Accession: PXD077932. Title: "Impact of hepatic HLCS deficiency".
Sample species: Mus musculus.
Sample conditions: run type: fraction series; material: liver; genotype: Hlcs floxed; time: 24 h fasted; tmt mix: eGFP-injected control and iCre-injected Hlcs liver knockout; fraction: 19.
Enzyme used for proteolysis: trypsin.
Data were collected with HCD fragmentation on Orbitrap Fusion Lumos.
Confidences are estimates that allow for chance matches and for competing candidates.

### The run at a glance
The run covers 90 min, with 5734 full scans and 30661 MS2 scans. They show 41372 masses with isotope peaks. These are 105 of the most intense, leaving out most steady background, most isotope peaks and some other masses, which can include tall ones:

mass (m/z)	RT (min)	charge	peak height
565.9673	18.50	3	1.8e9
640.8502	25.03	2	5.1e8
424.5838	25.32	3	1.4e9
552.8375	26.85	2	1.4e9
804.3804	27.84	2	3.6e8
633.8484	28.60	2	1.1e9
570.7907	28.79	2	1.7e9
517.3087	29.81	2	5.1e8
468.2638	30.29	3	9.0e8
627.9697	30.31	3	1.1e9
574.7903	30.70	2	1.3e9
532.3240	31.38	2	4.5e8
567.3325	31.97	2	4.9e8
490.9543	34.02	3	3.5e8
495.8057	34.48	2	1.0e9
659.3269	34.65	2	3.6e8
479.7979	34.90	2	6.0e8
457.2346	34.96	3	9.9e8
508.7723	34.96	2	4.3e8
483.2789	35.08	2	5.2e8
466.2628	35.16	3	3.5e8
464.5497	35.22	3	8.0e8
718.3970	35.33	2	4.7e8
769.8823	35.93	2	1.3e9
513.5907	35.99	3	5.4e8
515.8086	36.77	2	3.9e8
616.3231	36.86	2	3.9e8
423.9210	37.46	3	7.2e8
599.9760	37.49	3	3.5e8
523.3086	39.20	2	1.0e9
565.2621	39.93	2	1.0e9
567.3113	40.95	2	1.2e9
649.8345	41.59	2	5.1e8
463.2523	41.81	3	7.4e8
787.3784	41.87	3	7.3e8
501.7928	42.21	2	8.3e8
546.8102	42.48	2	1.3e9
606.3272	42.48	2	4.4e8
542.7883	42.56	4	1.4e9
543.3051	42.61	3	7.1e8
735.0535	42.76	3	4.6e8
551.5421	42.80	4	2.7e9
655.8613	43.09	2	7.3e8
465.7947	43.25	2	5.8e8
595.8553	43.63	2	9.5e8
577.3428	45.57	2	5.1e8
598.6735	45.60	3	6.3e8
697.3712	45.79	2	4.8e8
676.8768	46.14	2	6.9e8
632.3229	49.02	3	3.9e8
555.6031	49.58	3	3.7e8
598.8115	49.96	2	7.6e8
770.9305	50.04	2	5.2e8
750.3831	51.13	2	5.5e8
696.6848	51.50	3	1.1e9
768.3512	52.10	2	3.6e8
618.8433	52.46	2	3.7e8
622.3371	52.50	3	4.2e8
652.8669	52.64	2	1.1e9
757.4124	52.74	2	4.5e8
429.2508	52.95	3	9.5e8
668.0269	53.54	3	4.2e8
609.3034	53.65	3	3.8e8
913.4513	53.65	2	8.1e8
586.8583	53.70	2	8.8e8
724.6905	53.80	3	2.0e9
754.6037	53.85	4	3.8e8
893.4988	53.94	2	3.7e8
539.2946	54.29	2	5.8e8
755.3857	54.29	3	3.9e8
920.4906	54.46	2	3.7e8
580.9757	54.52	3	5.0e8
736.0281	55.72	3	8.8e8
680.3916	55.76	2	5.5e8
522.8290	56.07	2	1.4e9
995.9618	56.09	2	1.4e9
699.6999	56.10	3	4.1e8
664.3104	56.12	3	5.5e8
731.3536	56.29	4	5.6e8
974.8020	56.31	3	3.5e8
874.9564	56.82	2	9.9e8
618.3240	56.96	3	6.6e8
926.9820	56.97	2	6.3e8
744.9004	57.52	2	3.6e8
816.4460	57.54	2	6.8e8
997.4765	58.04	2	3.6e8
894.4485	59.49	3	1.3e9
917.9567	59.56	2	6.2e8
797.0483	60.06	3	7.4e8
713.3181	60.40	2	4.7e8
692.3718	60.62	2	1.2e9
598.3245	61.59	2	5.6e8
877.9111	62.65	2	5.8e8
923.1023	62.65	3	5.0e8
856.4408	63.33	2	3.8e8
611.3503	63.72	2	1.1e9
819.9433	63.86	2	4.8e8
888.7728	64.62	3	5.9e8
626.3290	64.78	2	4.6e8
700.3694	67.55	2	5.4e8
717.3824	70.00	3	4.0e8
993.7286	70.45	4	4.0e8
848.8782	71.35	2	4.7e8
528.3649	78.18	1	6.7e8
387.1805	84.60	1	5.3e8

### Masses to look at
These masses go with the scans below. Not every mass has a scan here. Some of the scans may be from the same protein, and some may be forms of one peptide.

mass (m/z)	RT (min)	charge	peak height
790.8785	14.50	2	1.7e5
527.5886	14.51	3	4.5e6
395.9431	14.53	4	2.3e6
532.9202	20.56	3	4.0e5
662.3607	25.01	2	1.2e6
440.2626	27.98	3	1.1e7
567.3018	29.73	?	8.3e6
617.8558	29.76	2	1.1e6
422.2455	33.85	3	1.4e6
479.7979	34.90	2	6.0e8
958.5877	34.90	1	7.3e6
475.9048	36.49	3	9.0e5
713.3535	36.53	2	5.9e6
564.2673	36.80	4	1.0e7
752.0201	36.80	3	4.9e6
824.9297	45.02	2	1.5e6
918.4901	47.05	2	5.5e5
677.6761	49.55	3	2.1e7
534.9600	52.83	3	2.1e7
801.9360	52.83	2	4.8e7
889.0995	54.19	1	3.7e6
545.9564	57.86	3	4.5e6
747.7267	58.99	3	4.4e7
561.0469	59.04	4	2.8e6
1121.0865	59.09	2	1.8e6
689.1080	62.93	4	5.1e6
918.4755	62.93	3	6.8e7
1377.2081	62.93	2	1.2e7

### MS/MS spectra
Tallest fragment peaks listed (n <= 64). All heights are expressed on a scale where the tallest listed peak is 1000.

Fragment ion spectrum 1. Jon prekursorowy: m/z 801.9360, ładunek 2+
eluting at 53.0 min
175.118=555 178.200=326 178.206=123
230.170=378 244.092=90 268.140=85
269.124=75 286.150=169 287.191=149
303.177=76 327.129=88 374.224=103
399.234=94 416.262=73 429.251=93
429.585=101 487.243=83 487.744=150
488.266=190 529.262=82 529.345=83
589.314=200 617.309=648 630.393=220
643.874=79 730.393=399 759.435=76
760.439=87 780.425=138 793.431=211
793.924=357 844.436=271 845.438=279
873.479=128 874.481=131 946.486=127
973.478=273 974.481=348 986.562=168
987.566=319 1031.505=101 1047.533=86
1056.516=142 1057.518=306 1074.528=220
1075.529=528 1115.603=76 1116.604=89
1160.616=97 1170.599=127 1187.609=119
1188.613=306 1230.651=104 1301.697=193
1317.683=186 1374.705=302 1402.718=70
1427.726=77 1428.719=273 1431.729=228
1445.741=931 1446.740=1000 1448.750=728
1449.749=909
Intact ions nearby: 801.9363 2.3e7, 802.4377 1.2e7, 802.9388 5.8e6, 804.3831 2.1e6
Identified fragments:
ion	m/z
y1	175.118
tag ion	230.170
y2-NH3	286.150
b1	287.191
y2	303.177
b2	374.224
y3-NH3	399.234
y3	416.262
b3	488.266
y4	529.345
a4	589.314
b4	617.309
y5	630.393
b5	730.393
y6	759.435
b6	844.436
b6 iso1	845.438
y7	873.479
y7 iso1	874.481
b7	973.478
y8	986.562
b8-H2O	1056.516
b8	1074.528
y9	1115.603
y9 iso1	1116.604
b9	1187.609
Best candidate: [TMT6plex]-GSNELNETLLQR
Probability correct: 99%
Protein: Aromatic-L-amino-acid decarboxylase (Ddc, O88533)

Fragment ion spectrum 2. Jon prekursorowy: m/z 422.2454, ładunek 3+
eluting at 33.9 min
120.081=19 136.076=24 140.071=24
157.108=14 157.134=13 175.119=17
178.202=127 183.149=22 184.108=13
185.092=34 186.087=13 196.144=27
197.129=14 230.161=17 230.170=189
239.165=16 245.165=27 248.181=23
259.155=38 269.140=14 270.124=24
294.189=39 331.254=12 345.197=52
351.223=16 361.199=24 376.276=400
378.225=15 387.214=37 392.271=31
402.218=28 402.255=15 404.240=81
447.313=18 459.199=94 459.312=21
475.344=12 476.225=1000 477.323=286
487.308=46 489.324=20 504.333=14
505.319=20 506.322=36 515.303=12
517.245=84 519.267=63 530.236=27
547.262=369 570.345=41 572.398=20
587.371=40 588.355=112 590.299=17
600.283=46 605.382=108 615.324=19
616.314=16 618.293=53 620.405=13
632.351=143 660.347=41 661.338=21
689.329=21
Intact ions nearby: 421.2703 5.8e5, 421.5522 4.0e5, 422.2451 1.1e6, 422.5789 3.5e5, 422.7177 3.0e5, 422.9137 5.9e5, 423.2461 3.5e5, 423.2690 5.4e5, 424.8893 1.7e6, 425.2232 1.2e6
Identified fragments:
ion	m/z
imm(F)	120.081
y2-H2O²⁺	230.161
tag ion	230.170
y2²⁺	239.165
y3-H2O²⁺	294.189
y4-NH3²⁺	351.223
b3	361.199
y1	376.276
b4-NH3	459.199
y2-H2O	459.312
b4	476.225
y2	477.323
a5	519.267
b5-NH3	530.236
b5	547.262
y3-H2O	587.371
y3-NH3	588.355
y3	605.382
a6	632.351
b6	660.347
Best candidate: RFGDAIQTK[TMT6plex]
Probability correct: 99%
Protein: Golgb1 protein (Golgb1, B2RWW2)

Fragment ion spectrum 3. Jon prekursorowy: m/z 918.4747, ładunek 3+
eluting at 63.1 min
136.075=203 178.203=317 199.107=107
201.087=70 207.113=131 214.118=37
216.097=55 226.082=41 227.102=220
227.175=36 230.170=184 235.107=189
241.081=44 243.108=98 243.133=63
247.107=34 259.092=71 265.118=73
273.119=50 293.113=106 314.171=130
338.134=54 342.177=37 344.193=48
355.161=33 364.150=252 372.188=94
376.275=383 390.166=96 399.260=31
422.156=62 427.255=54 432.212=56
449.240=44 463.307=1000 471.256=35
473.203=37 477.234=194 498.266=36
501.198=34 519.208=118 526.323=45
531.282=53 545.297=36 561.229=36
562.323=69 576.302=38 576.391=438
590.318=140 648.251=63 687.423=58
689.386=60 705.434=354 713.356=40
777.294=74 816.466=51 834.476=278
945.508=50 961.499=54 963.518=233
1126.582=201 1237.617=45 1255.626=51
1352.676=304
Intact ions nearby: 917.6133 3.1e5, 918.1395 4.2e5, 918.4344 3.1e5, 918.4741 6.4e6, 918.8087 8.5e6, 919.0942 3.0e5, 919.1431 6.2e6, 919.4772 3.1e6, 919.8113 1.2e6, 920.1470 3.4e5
Identified fragments:
ion	m/z
imm(Y)	136.075
int. PE-CO	199.107
int. AE	201.087
a2	207.113
int. VN	214.118
int. SQ	216.097
int. PE	227.102
int. LL	227.175
tag ion	230.170
b2	235.107
int. EE-H2O	241.081
int. NQ	243.108
int. EL	243.133
int. EE	259.092
int. EY-CO	265.118
int. SQG	273.119
int. EY	293.113
int. AEL	314.171
int. VNQ	342.177
int. QPE	355.161
b3	364.150
int. VSQG	372.188
y1	376.275
int. PEY	390.166
int. EYE	422.156
int. AELL	427.255
a4	449.240
y2	463.307
b4	477.234
int. PEYE	519.208
a5	562.323
y3	576.391
b5	590.318
int. PEYEE	648.251
y4-H2O	687.423
b6	689.386
y4	705.434
int. PEYEEE	777.294
y5-H2O	816.466
y5	834.476
y6-H2O	945.508
b9	961.499
y6	963.518
y7	1126.582
y8-H2O	1237.617
y8	1255.626
y9	1352.676
Best candidate: YAELLVSQGVVNQPEYEEEISK[TMT6plex]
Probability correct: 99%
Protein: 2-oxoglutarate dehydrogenase complex component E1 (Ogdh, Q60597)

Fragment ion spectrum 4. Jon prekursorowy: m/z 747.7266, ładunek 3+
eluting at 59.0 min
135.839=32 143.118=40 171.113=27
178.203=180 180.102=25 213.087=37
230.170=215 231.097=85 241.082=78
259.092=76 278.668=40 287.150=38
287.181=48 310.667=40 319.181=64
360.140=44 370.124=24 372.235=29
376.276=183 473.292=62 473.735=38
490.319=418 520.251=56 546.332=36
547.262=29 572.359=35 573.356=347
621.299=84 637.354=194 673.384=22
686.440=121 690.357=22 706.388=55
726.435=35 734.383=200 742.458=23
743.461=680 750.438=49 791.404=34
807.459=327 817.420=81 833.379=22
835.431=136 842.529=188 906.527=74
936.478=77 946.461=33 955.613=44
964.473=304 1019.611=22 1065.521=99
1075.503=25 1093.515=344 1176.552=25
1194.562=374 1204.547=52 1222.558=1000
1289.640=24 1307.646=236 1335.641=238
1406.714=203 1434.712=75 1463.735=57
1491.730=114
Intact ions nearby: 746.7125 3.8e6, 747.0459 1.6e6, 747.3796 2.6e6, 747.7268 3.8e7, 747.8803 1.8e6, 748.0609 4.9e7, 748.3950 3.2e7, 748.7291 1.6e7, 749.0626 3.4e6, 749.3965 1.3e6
Identified fragments:
ion	m/z
int. GL-CO	143.118
int. GL	171.113
int. ET-H2O	213.087
tag ion	230.170
int. ET	231.097
int. EE-H2O	241.082
int. EE	259.092
b2-NH3	287.150
y3-CH4SO²⁺	287.181
y3-NH3²⁺	310.667
y3²⁺	319.181
int. TEE	360.140
y1	376.276
y2-NH3	473.292
b8-H2O²⁺	473.735
y2	490.319
b4	520.251
b9²⁺	547.262
y3-CH4SO	573.356
b5	621.299
y3	637.354
y4-CH4SO	686.440
a6	706.388
b6	734.383
y5-CH4SO	743.461
y4	750.438
y5	807.459
b7-H2O	817.420
b7	835.431
y6-CH4SO	842.529
y6	906.527
a8	936.478
b8-H2O	946.461
y7-CH4SO	955.613
b8	964.473
y7	1019.611
a9	1065.521
b9-H2O	1075.503
b9	1093.515
a10	1194.562
b10-H2O	1204.547
b10	1222.558
a11	1307.646
b11	1335.641
a12	1406.714
b12	1434.712
a13	1463.735
b13	1491.730
Best candidate: FRSETITEEELVGLM[Oxidation]NK[TMT6plex]
Probability correct: 99%
Protein: Carbonyl reductase [NADPH] 1 (Cbr1, P48758)

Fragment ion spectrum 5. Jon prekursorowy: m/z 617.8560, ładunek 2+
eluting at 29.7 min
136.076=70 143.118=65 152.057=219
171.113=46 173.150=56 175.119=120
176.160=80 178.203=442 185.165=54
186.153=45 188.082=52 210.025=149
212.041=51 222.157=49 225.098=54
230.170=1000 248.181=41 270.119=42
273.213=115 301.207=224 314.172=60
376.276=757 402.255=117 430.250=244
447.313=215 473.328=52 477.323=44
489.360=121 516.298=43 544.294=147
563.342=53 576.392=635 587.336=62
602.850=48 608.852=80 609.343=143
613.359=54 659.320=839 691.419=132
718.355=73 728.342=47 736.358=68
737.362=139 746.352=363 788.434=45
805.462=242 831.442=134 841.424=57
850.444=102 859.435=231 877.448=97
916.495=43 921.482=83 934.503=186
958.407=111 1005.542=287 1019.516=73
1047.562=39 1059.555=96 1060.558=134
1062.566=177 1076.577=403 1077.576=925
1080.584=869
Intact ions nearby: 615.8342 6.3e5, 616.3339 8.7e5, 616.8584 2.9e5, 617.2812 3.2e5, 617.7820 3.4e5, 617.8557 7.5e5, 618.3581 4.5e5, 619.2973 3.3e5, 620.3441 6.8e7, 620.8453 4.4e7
Identified fragments:
ion	m/z
tag ion	230.170
a1	273.213
b1	301.207
y1	376.276
a2	402.255
b2	430.250
y2	489.360
a3	516.298
b3	544.294
y3	576.392
precursor-H2O²⁺	608.852
precursor-NH3²⁺	609.343
b4	659.320
y4	691.419
a5	718.355
b5-H2O	728.342
b5	746.352
y5-NH3	788.434
y5	805.462
a6	831.442
b6-H2O	841.424
b6	859.435
y6-H2O	916.495
y6	934.503
Best candidate: [TMT6plex]-AENDSIK[TMT6plex]
Probability correct: 99%
Protein: Cytoplasmic polyadenylation element-binding protein 4 (Cpeb4, Q7TN98)

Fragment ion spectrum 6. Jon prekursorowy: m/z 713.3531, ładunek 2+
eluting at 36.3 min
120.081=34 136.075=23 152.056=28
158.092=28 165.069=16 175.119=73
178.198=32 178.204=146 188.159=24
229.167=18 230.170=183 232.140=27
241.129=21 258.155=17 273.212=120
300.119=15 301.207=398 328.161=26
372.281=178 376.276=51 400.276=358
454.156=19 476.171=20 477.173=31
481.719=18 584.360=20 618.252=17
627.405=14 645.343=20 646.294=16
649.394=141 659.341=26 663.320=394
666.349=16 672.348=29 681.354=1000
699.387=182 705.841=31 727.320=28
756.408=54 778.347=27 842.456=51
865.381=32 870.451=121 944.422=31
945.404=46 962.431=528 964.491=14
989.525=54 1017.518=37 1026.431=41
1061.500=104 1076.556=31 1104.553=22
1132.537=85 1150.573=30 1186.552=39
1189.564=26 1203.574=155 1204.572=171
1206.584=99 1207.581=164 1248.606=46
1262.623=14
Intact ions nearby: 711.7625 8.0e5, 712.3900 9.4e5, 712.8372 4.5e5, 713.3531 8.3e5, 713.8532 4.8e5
Identified fragments:
ion	m/z
imm(F)	120.081
y1-NH3	158.092
y1	175.119
tag ion	230.170
y2-CH4SO	258.155
a1	273.212
int. PSD	300.119
b1	301.207
a2	372.281
b2	400.276
b4	584.360
int. PSDGNF	618.252
y6-CH4SO	663.320
precursor-CH4SO²⁺	681.354
b5	699.387
y6	727.320
b6	756.408
y7-CH4SO	778.347
a7	842.456
y8-CH4SO	865.381
b7	870.451
y9-CH4SO	962.431
a8	989.525
b8	1017.518
y9	1026.431
y10-CH4SO	1061.500
a9	1076.556
b9	1104.553
Best candidate: [TMT6plex]-AVPSDGNFSM[Oxidation]R
Probability correct: 99%
Protein: Aromatic-L-amino-acid decarboxylase (Ddc, O88533)

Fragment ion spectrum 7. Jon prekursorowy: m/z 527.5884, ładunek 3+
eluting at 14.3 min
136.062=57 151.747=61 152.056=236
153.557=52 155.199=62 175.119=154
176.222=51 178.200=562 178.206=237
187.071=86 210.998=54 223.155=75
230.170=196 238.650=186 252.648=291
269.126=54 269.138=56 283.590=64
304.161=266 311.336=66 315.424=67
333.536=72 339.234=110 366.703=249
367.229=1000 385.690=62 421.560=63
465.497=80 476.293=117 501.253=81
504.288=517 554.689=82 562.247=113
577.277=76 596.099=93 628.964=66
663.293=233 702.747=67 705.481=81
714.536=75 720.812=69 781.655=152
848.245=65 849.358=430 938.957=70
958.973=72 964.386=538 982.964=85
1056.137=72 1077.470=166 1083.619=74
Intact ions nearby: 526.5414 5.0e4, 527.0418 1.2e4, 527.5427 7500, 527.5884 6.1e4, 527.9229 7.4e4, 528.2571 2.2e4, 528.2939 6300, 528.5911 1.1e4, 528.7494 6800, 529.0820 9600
Identified fragments:
ion	m/z
y1	175.119
int. GE	187.071
tag ion	230.170
b2²⁺	252.648
y2	304.161
a1	339.234
b4²⁺	366.703
b1	367.229
a2	476.293
b7-H2O²⁺	501.253
b2	504.288
y4	562.247
y5	663.293
y7	849.358
y8	964.386
y9	1077.470
Best candidate: [TMT6plex]-HHLDGETEEER
Probability correct: 99%
Protein: Glutathione S-transferase Mu 1 (Gstm1, P10649)

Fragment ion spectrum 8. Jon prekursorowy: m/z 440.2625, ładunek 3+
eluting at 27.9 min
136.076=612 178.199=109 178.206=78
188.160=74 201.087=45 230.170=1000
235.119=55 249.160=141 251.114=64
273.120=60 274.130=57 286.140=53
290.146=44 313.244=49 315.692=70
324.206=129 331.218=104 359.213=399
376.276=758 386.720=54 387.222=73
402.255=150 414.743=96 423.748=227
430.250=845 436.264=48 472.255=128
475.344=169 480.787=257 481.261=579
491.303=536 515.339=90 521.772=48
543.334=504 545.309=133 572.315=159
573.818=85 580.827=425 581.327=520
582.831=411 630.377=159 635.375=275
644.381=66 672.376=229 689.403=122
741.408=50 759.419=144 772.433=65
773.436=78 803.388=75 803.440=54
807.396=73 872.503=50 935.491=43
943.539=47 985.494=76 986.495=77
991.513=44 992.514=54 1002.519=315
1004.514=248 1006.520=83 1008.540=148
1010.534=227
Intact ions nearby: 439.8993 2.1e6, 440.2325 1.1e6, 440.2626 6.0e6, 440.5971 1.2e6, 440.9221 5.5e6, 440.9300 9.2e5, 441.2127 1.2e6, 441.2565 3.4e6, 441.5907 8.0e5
Identified fragments:
ion	m/z
tag ion	230.170
y3-NH3²⁺	315.692
y3²⁺	324.206
a1	331.218
b1	359.213
y1	376.276
a2	402.255
b5²⁺	414.743
b2	430.250
y5-H2O²⁺	436.264
b6²⁺	472.255
y6²⁺	480.787
y2	491.303
a3	515.339
b3	543.334
y3-NH3	630.377
a4	644.381
b4	672.376
y4-NH3	759.419
y5-NH3	872.503
y6-NH3	943.539
Best candidate: [TMT6plex]-EALERDK[TMT6plex]
Probability correct: 99%
Protein: Aromatic-L-amino-acid decarboxylase (Ddc, O88533)

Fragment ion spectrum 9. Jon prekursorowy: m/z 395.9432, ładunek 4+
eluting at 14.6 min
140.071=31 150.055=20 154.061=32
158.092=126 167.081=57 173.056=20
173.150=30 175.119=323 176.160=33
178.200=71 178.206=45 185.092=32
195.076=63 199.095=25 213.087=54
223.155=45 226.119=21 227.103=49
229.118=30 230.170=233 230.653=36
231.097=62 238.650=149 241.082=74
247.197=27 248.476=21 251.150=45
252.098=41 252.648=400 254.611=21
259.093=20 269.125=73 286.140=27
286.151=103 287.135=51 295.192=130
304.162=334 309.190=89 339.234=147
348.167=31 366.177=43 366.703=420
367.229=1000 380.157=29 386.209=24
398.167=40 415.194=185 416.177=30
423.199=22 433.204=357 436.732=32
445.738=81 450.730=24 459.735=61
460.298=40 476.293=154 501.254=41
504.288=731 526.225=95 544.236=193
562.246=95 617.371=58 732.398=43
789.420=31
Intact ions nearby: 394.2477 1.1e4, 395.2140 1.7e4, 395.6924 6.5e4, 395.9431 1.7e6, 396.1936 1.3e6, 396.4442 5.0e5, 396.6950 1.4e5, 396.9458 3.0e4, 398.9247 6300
Same neutral mass as scan 7, in a different charge state and at about the same time. Recurring here: scan 7's b1, b2, b2²⁺, b4²⁺, y1, y2 and y4.
Identified fragments:
ion	m/z
y1-NH3	158.092
int. DG	173.056
y1	175.119
int. ET-H2O	213.087
int. HL-CO	223.155
int. LD	229.118
tag ion	230.170
int. ET	231.097
int. EE-H2O	241.082
int. HL	251.150
b2²⁺	252.648
int. EE	259.093
int. LDG	286.140
y2-H2O	286.151
y2-NH3	287.135
y2	304.162
b3²⁺	309.190
a1	339.234
int. HLD	366.177
b4²⁺	366.703
b1	367.229
b5-H2O²⁺	386.209
y3-H2O	415.194
y3-NH3	416.177
int. HLDG	423.199
y3	433.204
b6-H2O²⁺	450.730
b6²⁺	459.735
a2	476.293
b7-H2O²⁺	501.254
b2	504.288
y4-H2O	544.236
y4	562.246
b3	617.371
b4	732.398
b5	789.420
Best candidate: [TMT6plex]-HHLDGETEEER
Probability correct: 99%
Protein: Glutathione S-transferase Mu 1 (Gstm1, P10649)

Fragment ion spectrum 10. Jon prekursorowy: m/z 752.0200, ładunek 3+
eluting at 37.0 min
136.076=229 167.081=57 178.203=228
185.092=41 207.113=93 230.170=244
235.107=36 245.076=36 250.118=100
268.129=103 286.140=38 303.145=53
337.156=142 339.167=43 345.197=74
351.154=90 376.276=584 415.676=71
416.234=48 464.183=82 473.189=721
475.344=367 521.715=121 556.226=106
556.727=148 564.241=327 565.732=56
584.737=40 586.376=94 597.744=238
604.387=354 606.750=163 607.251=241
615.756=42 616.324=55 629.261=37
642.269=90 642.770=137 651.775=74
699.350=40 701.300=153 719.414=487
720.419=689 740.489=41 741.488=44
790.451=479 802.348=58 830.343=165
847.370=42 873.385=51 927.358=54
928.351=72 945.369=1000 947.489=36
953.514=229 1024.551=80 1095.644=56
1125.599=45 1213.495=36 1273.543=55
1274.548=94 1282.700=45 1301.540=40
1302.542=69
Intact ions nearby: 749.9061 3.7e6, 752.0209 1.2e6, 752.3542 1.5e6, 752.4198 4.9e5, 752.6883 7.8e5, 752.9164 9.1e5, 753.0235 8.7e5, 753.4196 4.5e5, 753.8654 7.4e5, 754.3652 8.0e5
Identified fragments:
ion	m/z
imm(Y)	136.076
int. PS-H2O	167.081
int. PS	185.092
int. AY-CO	207.113
tag ion	230.170
int. AY	235.107
int. ED	245.076
int. PST-H2O	268.129
int. PST	286.140
b2-NH3	303.145
b5²⁺	351.154
y1	376.276
b6²⁺	415.676
b7-H2O²⁺	464.183
b7²⁺	473.189
y2	475.344
b8²⁺	521.715
b9-H2O²⁺	556.226
b4	564.241
y3-H2O	586.376
y3	604.387
b10-H2O²⁺	606.750
b10-H2O²⁺ iso1	607.251
b10²⁺	615.756
b11-H2O²⁺	642.269
b11-H2O²⁺ iso1	642.770
b5	701.300
y4	719.414
y5	790.451
a6	802.348
b6	830.343
b7-H2O	927.358
b7-NH3	928.351
b7	945.369
y6	953.514
y7	1024.551
y8	1125.599
a11	1273.543
b11	1301.540
Best candidate: YREDHEDPSTAYADEVK[TMT6plex]
Probability correct: 99%
Protein: Ethanolamine-phosphate phospho-lyase (Etnppl, Q8BWU8)

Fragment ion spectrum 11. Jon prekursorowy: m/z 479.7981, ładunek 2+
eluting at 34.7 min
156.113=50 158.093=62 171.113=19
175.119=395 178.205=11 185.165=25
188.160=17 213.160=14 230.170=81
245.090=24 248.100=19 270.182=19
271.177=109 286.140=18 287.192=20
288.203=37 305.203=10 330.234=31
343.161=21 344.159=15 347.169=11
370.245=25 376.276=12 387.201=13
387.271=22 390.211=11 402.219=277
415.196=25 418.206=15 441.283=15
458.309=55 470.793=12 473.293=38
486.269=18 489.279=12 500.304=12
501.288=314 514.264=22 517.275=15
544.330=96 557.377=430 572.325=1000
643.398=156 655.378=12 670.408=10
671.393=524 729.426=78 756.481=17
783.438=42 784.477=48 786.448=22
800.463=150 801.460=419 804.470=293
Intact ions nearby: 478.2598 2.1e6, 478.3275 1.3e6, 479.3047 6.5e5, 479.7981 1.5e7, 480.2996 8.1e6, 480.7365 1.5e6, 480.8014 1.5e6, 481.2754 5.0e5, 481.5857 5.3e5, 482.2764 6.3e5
Identified fragments:
ion	m/z
y1-NH3	158.093
int. VA	171.113
y1	175.119
int. VI-CO	185.165
int. VI	213.160
tag ion	230.170
int. VAV	270.182
y2-NH3	271.177
int. DVA	286.140
b1	287.192
y2	288.203
y3-NH3	370.245
y3	387.271
b2	402.219
y4-NH3	441.283
y4	458.309
precursor-H2O²⁺	470.793
a3	473.293
b3	501.288
a4	544.330
y5	557.377
b4	572.325
a5	643.398
y6-NH3	655.378
b5	671.393
a6	756.481
b6	784.477
Best candidate: [TMT6plex]-GDVAVIR
Probability correct: 99%
Protein: Trifunctional enzyme subunit alpha, mitochondrial (Hadha, Q8BMS1)

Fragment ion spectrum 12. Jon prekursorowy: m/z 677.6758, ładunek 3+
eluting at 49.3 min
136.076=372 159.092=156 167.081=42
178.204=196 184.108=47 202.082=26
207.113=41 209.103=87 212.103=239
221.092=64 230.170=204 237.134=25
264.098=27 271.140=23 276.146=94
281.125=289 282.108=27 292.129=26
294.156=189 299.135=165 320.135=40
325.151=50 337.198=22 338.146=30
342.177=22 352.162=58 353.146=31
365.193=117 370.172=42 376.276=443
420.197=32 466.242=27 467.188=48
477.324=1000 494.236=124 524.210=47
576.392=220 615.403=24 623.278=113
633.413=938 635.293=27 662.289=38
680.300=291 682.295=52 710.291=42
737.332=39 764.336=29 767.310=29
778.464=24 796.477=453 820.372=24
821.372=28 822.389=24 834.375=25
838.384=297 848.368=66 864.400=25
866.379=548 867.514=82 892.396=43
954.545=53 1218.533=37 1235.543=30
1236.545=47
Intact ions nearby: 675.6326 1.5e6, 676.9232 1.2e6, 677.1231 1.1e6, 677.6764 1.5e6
Identified fragments:
ion	m/z
imm(Y)	136.076
imm(W)	159.092
int. PN-CO	184.108
int. NS	202.082
int. HA	209.103
int. PN	212.103
int. YG	221.092
tag ion	230.170
int. VH	237.134
b3-H2O	276.146
int. PNS-H2O	281.125
int. AYG	292.129
b3	294.156
int. PNS	299.135
int. HAE-H2O	320.135
a4	337.198
int. HAE	338.146
b4	365.193
int. PNSA	370.172
y1	376.276
a5	466.242
int. HAEE	467.188
y2	477.324
b5	494.236
y3	576.392
y4-H2O	615.403
b6	623.278
y4	633.413
b7-H2O	662.289
b7	680.300
y5-H2O	778.464
y5	796.477
a8	838.384
b8-H2O	848.368
b8	866.379
y6	867.514
y7	954.545
b12	1235.543
Best candidate: GVHAEEGWPNSAYGVTK[TMT6plex]
Probability correct: 99%
Protein: Carbonyl reductase [NADPH] 1 (Cbr1, P48758)

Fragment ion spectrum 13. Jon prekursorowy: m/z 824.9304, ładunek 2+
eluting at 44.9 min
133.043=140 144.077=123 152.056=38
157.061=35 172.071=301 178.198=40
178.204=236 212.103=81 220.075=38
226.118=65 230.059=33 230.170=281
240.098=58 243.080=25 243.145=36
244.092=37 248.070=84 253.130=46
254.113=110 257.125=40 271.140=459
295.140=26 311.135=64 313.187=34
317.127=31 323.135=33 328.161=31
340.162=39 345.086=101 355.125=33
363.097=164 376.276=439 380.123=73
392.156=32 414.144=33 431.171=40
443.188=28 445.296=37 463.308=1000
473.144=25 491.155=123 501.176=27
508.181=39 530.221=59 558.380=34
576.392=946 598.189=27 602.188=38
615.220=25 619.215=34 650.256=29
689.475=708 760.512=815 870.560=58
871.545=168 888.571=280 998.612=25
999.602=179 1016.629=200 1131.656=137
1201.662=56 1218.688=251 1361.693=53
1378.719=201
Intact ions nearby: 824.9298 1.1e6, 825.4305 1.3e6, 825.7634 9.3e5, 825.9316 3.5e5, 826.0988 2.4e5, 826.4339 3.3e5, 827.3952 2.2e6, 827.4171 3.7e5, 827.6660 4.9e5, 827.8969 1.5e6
Identified fragments:
ion	m/z
imm(C(cam))	133.043
a2	144.077
b2	172.071
int. C[Carbamidomethyl]S-CO	220.075
int. C[Carbamidomethyl]S-H2O	230.059
tag ion	230.170
a3	243.145
int. DQ	244.092
int. C[Carbamidomethyl]S	248.070
b3-H2O	253.130
b3-NH3	254.113
int. QQ	257.125
b3	271.140
int. QAL	313.187
int. GVC[Carbamidomethyl]	317.127
int. QQA	328.161
int. C[Carbamidomethyl]SD-H2O	345.086
int. C[Carbamidomethyl]SD	363.097
y1	376.276
b4-NH3	414.144
b4	431.171
int. DQQA	443.188
y2-H2O	445.296
y2	463.308
int. C[Carbamidomethyl]SDQ	491.155
b5-NH3	501.176
y3-H2O	558.380
y3	576.392
b6-H2O	615.220
y4	689.475
y5	760.512
y6-H2O	870.560
y6-NH3	871.545
y6	888.571
y7-H2O	998.612
y7-NH3	999.602
y7	1016.629
y8	1131.656
y9-NH3	1201.662
y9	1218.688
y10-NH3	1361.693
y10	1378.719
Best candidate: NGVC[Carbamidomethyl]SDQQALLSK[TMT6plex]
Probability correct: 99%
Protein: Ethanolamine-phosphate phospho-lyase (Etnppl, Q8BWU8)

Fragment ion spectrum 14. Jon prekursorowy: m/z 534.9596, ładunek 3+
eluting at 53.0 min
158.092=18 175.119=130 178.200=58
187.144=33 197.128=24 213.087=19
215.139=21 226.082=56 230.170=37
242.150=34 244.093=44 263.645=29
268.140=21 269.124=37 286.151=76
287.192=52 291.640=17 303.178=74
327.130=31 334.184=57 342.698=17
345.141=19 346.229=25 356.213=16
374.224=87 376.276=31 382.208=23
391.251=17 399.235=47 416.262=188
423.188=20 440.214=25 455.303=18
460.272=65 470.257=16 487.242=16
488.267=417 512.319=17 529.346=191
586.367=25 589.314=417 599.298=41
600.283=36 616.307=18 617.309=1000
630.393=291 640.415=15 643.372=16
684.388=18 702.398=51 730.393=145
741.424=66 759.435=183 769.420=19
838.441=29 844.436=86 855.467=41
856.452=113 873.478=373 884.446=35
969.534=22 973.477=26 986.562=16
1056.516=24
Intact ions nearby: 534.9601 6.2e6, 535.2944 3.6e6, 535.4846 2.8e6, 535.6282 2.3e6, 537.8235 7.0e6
Same neutral mass as scan 1, in a different charge state and at about the same time. The peaks in common include that scan's y1, y2, y3, y4, y5, y6, y7 and y8.
Identified fragments:
ion	m/z
y1-NH3	158.092
y1	175.119
int. TL-CO	187.144
int. TL-H2O	197.128
int. TL	215.139
int. NE-H2O	226.082
tag ion	230.170
int. LQ	242.150
int. NE	244.093
y2-NH3	286.151
b1	287.192
y2	303.178
int. NET-H2O	327.130
int. NET	345.141
a2	346.229
b2-H2O	356.213
b2	374.224
y3-NH3	399.235
y3	416.262
a3	460.272
b3-H2O	470.257
b3	488.267
y4-NH3	512.319
y4	529.346
a4	589.314
b4-H2O	599.298
b4-NH3	600.283
b4	617.309
y5	630.393
a5	702.398
b5	730.393
y6-H2O	741.424
y6	759.435
b6	844.436
y7-H2O	855.467
y7-NH3	856.452
y7	873.478
y8-NH3	969.534
b7	973.477
y8	986.562
b8-H2O	1056.516
Best candidate: [TMT6plex]-GSNELNETLLQR
Probability correct: 99%
Protein: Aromatic-L-amino-acid decarboxylase (Ddc, O88533)

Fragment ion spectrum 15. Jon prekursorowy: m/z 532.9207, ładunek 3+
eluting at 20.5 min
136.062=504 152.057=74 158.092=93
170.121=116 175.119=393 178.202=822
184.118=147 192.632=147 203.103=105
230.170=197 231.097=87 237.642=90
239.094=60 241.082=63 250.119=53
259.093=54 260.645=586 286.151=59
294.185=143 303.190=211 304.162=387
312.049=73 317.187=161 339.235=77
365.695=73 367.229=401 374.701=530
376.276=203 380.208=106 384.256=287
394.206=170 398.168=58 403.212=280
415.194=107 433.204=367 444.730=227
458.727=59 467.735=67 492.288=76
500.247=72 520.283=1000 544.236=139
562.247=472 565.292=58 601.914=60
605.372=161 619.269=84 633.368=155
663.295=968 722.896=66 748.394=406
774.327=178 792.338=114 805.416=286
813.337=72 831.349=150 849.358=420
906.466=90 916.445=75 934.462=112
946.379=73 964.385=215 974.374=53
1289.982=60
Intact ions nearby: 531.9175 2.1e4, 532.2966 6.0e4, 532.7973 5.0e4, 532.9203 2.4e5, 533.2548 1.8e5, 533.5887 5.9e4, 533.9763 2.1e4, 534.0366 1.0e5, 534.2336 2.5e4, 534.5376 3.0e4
Compared with scan 9, this peptide measures about 16.00 Da heavier. The peaks in common include that scan's b1, y1, y2, y3 and y4. Shifted by that mass, divided by the ion's charge: that scan's b2 to 520.283, b2²⁺ to 260.645, b3 to 633.368, b3²⁺ to 317.187, b4 to 748.394.
Identified fragments:
ion	m/z
y1-NH3	158.092
y1	175.119
b1²⁺	184.118
int. ET-CO	203.103
tag ion	230.170
int. ET	231.097
int. EE-H2O	241.082
int. EE	259.093
b2²⁺	260.645
y2-H2O	286.151
y2	304.162
b3²⁺	317.187
a1	339.235
b4-H2O²⁺	365.695
b1	367.229
b4²⁺	374.701
b5-H2O²⁺	394.206
b5²⁺	403.212
y3-H2O	415.194
y3	433.204
b6-H2O²⁺	458.727
b6²⁺	467.735
a2	492.288
b2	520.283
y4-H2O	544.236
y4	562.247
a3	605.372
b3	633.368
y5	663.295
b4	748.394
y6-H2O	774.327
y6	792.338
b5	805.416
y7-H2O	831.349
y7	849.358
a6	906.466
b6-H2O	916.445
b6	934.462
y8-H2O	946.379
y8	964.385
Best candidate: [TMT6plex]-HH[Oxidation]LDGETEEER
Probability correct: 90%
Protein: Glutathione S-transferase Mu 1 (Gstm1, P10649)

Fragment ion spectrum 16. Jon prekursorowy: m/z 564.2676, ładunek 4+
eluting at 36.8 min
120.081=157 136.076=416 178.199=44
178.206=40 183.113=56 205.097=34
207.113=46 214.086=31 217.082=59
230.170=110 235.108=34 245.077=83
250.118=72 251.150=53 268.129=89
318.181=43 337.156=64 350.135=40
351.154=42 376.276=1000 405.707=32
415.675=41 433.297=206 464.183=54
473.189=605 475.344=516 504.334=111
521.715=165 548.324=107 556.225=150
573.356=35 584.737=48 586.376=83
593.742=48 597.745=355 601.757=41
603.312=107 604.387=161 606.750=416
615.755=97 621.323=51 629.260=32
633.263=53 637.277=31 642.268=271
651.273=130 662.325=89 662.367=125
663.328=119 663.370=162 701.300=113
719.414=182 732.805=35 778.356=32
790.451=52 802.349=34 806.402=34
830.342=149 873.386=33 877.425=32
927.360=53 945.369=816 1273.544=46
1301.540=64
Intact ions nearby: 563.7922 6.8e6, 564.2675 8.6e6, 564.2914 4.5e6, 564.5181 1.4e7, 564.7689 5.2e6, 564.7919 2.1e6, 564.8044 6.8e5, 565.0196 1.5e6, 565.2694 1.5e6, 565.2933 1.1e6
The same neutral mass as scan 10, in a different charge state and at about the same time. Recurring here: scan 10's b8²⁺, b10²⁺, b11, y1, y2, y3, y4 and y5.
Identified fragments:
ion	m/z
imm(Y)	136.076
int. AY-CO	207.113
int. ED-CO	217.082
tag ion	230.170
int. AY	235.108
int. ED	245.077
int. YAD	350.135
b5²⁺	351.154
y1	376.276
b6²⁺	415.675
b7-H2O²⁺	464.183
b7²⁺	473.189
y2	475.344
b8²⁺	521.715
b9-H2O²⁺	556.225
y3-H2O	586.376
y3	604.387
b10-H2O²⁺	606.750
b10²⁺	615.755
b11-H2O²⁺	642.268
b11²⁺	651.273
b5	701.300
y4	719.414
b12²⁺	732.805
y5	790.451
a6	802.349
b6	830.342
b7-H2O	927.360
b7	945.369
a11	1273.544
b11	1301.540
Best candidate: YREDHEDPSTAYADEVK[TMT6plex]
Probability correct: 99%
Protein: Ethanolamine-phosphate phospho-lyase (Etnppl, Q8BWU8)

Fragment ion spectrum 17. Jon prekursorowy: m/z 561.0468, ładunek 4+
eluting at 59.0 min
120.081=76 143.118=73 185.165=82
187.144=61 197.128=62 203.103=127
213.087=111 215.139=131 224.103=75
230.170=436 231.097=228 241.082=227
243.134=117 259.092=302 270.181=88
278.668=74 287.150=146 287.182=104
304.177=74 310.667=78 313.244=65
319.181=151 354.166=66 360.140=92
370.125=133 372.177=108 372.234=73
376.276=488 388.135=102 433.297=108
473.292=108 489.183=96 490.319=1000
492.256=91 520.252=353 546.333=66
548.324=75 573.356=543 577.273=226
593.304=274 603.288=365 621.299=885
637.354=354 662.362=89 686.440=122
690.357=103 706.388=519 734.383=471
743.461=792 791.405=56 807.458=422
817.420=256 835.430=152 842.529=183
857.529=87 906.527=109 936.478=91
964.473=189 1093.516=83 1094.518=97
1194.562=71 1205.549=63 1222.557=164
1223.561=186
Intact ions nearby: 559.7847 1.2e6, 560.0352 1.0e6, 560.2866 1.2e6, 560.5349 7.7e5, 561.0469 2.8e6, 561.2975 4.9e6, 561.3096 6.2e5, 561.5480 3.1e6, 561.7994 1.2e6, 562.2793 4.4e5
Same neutral mass as scan 4, at another charge and at about the same time. Recurring here: scan 4's b9, b10, y1, y2, y3, y3²⁺, y5 and y6.
Identified fragments:
ion	m/z
imm(F)	120.081
int. TI-CO	187.144
int. TI-H2O	197.128
int. ET-CO	203.103
int. ET-H2O	213.087
int. TI	215.139
tag ion	230.170
int. ET	231.097
int. EE-H2O	241.082
int. EL	243.134
int. EE	259.092
int. LVG	270.181
b2-NH3	287.150
y3-CH4SO²⁺	287.182
b2	304.177
y3-NH3²⁺	310.667
y3²⁺	319.181
int. EEL-H2O	354.166
int. TEE	360.140
int. EEE-H2O	370.125
int. EEL	372.177
y1	376.276
int. EEE	388.135
y2-NH3	473.292
int. TEEE	489.183
y2	490.319
a4	492.256
b4	520.252
y3-CH4SO	573.356
a5	593.304
b5-H2O	603.288
b5	621.299
y3	637.354
y4-CH4SO	686.440
a6	706.388
b6	734.383
y5-CH4SO	743.461
y5	807.458
b7-H2O	817.420
b7	835.430
y6-CH4SO	842.529
y6	906.527
a8	936.478
b8	964.473
b9	1093.516
b9 iso1	1094.518
a10	1194.562
b10	1222.557
b10 iso1	1223.561
Best candidate: FRSETITEEELVGLM[Oxidation]NK[TMT6plex]
Probability correct: 99%
Protein: Carbonyl reductase [NADPH] 1 (Cbr1, P48758)

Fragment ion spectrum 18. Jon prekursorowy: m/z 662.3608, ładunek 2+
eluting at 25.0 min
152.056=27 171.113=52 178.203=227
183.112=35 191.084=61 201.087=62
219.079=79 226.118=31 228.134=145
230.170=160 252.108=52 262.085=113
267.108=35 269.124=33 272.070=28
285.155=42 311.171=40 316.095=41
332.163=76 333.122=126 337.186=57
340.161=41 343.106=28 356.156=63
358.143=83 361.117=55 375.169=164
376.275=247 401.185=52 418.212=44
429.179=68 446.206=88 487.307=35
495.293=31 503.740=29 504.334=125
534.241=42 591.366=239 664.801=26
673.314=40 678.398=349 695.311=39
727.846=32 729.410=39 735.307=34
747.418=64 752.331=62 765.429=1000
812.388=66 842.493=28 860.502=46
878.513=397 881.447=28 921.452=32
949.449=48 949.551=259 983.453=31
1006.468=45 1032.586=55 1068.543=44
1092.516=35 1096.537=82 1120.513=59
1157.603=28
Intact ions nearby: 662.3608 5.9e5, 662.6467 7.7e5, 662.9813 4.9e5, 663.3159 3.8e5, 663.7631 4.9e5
Identified fragments:
ion	m/z
int. M[Oxidation]A-CO	191.084
int. M[Oxidation]A	219.079
b2	228.134
tag ion	230.170
int. NM[Oxidation]	262.085
b3-CH4SO	311.171
int. M[Oxidation]AL	332.163
int. NM[Oxidation]A	333.122
b3-NH3	358.143
b3	375.169
y1	376.275
a4	418.212
b4-NH3	429.179
b4	446.206
y2-NH3	487.307
b5-CH4SO	495.293
y2	504.334
y3	591.366
y4	678.398
y5-H2O	747.418
y5	765.429
y6-H2O	860.502
y6	878.513
y7	949.551
y8-CH4SO	1032.586
Best candidate: LNM[Oxidation]ALSSSQK[TMT6plex]
Probability correct: 99%
Protein: Golgb1 protein (Golgb1, B2RWW2)

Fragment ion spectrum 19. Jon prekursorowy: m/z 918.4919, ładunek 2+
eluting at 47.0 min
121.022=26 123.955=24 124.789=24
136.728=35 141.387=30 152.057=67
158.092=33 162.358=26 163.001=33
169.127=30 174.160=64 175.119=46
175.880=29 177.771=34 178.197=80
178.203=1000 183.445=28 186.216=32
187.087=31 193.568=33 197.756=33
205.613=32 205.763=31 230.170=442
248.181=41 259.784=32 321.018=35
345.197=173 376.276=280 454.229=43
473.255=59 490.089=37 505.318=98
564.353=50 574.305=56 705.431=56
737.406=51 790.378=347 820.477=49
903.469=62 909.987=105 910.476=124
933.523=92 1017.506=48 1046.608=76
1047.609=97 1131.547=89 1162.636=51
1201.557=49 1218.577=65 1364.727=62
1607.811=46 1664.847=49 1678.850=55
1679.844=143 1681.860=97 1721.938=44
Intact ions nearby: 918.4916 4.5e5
Identified fragments:
ion	m/z
tag ion	230.170
b1	345.197
y1	376.276
b2	473.255
y2	505.318
b3	574.305
y4	705.431
b5	790.378
b6	903.469
precursor-NH3²⁺	909.987
y6	933.523
b7	1017.506
y7	1046.608
y7 iso1	1047.609
b8	1131.547
b9-NH3	1201.557
b9	1218.577
Best candidate: [TMT6plex]-DQTTDLNNSLEK[TMT6plex]
Probability correct: 99%
Protein: Golgb1 protein (Golgb1, B2RWW2)

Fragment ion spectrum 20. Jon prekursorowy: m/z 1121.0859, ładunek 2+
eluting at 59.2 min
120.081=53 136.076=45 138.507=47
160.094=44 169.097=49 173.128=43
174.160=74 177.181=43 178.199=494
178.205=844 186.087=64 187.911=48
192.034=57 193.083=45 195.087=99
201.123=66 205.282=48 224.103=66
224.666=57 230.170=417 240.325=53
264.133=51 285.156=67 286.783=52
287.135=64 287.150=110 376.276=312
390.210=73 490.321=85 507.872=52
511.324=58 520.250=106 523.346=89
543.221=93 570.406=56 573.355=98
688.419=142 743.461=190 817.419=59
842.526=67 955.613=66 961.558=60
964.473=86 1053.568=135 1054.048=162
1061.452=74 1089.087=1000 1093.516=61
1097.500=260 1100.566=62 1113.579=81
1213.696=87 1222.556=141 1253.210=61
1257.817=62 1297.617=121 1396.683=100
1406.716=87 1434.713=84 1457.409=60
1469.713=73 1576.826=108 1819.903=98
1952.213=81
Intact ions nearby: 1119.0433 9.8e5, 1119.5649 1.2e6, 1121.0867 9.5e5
The same neutral mass as scan 4, in a different charge state and at about the same time. Shared peaks include that scan's b4, b8, b9, b10, b12, y1 and y2.
Identified fragments:
ion	m/z
imm(F)	120.081
tag ion	230.170
b2-NH3	287.150
y1	376.276
y2	490.321
b4	520.250
y3-CH4SO	573.355
y5-CH4SO	743.461
b7-H2O	817.419
y6-CH4SO	842.526
y7-CH4SO	955.613
b8	964.473
precursor-CH4SO²⁺	1089.087
b9	1093.516
y9-CH4SO	1213.696
b10	1222.556
a12	1406.716
b12	1434.713
Best candidate: FRSETITEEELVGLM[Oxidation]NK[TMT6plex]
Probability correct: 99%
Protein: Carbonyl reductase [NADPH] 1 (Cbr1, P48758)

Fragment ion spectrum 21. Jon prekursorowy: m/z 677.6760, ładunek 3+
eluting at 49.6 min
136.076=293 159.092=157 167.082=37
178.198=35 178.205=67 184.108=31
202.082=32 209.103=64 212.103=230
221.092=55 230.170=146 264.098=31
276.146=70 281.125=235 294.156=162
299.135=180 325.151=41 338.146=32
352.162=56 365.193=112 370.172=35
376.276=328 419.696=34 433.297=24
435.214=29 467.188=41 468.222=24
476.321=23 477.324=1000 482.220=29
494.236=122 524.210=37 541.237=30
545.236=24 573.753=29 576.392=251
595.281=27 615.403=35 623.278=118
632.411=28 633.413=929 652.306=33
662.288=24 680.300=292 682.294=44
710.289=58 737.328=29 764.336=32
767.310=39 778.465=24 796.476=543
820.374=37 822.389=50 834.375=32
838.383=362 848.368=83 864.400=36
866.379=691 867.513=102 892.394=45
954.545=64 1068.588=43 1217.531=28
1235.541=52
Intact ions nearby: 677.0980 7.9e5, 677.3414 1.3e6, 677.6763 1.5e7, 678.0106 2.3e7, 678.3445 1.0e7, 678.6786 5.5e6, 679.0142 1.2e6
Same precursor as scan 12 and at about the same time. Shared peaks include scan 12's b12, y1, y2, y3, y4, y5, y6 and y7.
Identified fragments:
ion	m/z
imm(Y)	136.076
imm(W)	159.092
int. PN-CO	184.108
int. NS	202.082
int. HA	209.103
int. PN	212.103
int. YG	221.092
tag ion	230.170
b3-H2O	276.146
int. PNS-H2O	281.125
b3	294.156
int. PNS	299.135
int. HAE	338.146
b4	365.193
int. PNSA	370.172
y1	376.276
int. HAEE	467.188
y2	477.324
b9²⁺	482.220
b5	494.236
b11-H2O²⁺	573.753
y3	576.392
a6	595.281
y4-H2O	615.403
b6	623.278
y4	633.413
a7	652.306
b7-H2O	662.288
b7	680.300
y5-H2O	778.465
y5	796.476
a8	838.383
b8-H2O	848.368
b8	866.379
y6	867.513
y7	954.545
y8	1068.588
b12-H2O	1217.531
b12	1235.541
Best candidate: GVHAEEGWPNSAYGVTK[TMT6plex]
Probability correct: 99%
Protein: Carbonyl reductase [NADPH] 1 (Cbr1, P48758)

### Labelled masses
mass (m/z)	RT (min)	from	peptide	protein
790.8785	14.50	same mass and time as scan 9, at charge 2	[TMT6plex]-HHLDGETEEER	Gstm1
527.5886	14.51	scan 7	[TMT6plex]-HHLDGETEEER	Gstm1
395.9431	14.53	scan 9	[TMT6plex]-HHLDGETEEER	Gstm1
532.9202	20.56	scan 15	[TMT6plex]-HH[Oxidation]LDGETEEER	Gstm1
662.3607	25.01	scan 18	LNM[Oxidation]ALSSSQK[TMT6plex]	Golgb1
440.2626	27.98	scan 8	[TMT6plex]-EALERDK[TMT6plex]	Ddc
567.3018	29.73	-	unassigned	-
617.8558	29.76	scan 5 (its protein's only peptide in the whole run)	[TMT6plex]-AENDSIK[TMT6plex]	Cpeb4 (rests on one peptide)
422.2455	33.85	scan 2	RFGDAIQTK[TMT6plex]	Golgb1
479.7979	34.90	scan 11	[TMT6plex]-GDVAVIR	Hadha
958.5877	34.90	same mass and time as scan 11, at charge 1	[TMT6plex]-GDVAVIR	Hadha
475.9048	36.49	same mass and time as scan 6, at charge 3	[TMT6plex]-AVPSDGNFSM[Oxidation]R	Ddc
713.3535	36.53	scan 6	[TMT6plex]-AVPSDGNFSM[Oxidation]R	Ddc
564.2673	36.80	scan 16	YREDHEDPSTAYADEVK[TMT6plex]	Etnppl
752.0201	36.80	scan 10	YREDHEDPSTAYADEVK[TMT6plex]	Etnppl
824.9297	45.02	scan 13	NGVC[Carbamidomethyl]SDQQALLSK[TMT6plex]	Etnppl
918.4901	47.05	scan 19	[TMT6plex]-DQTTDLNNSLEK[TMT6plex]	Golgb1
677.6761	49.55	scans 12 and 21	GVHAEEGWPNSAYGVTK[TMT6plex]	Cbr1
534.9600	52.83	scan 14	[TMT6plex]-GSNELNETLLQR	Ddc
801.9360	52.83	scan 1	[TMT6plex]-GSNELNETLLQR	Ddc
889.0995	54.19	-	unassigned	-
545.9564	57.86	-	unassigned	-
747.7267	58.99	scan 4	FRSETITEEELVGLM[Oxidation]NK[TMT6plex]	Cbr1
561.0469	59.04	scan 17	FRSETITEEELVGLM[Oxidation]NK[TMT6plex]	Cbr1
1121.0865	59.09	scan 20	FRSETITEEELVGLM[Oxidation]NK[TMT6plex]	Cbr1
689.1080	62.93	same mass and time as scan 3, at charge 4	YAELLVSQGVVNQPEYEEEISK[TMT6plex]	Ogdh
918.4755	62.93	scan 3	YAELLVSQGVVNQPEYEEEISK[TMT6plex]	Ogdh
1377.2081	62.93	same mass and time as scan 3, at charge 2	YAELLVSQGVVNQPEYEEEISK[TMT6plex]	Ogdh

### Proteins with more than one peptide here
- Scans 1, 6, 8 and 14: 3 peptides of Aromatic-L-amino-acid decarboxylase (Ddc, O88533). These scans cover residues 208-218, 224-230 and 415-426 of its 480 residues.
- Scans 2, 18 and 19: 3 peptides of Golgb1 protein (Golgb1, B2RWW2). These scans cover residues 2202-2210, 2307-2318 and 2625-2634 of its 3238 residues.
- Scans 4, 12, 17, 20 and 21: 2 peptides of Carbonyl reductase [NADPH] 1 (Cbr1, P48758). These scans cover residues 158-174 and 182-198 of its 277 residues.
- Scans 10, 13 and 16: 2 peptides of Ethanolamine-phosphate phospho-lyase (Etnppl, Q8BWU8). These scans cover residues 178-194 and 483-495 of its 499 residues.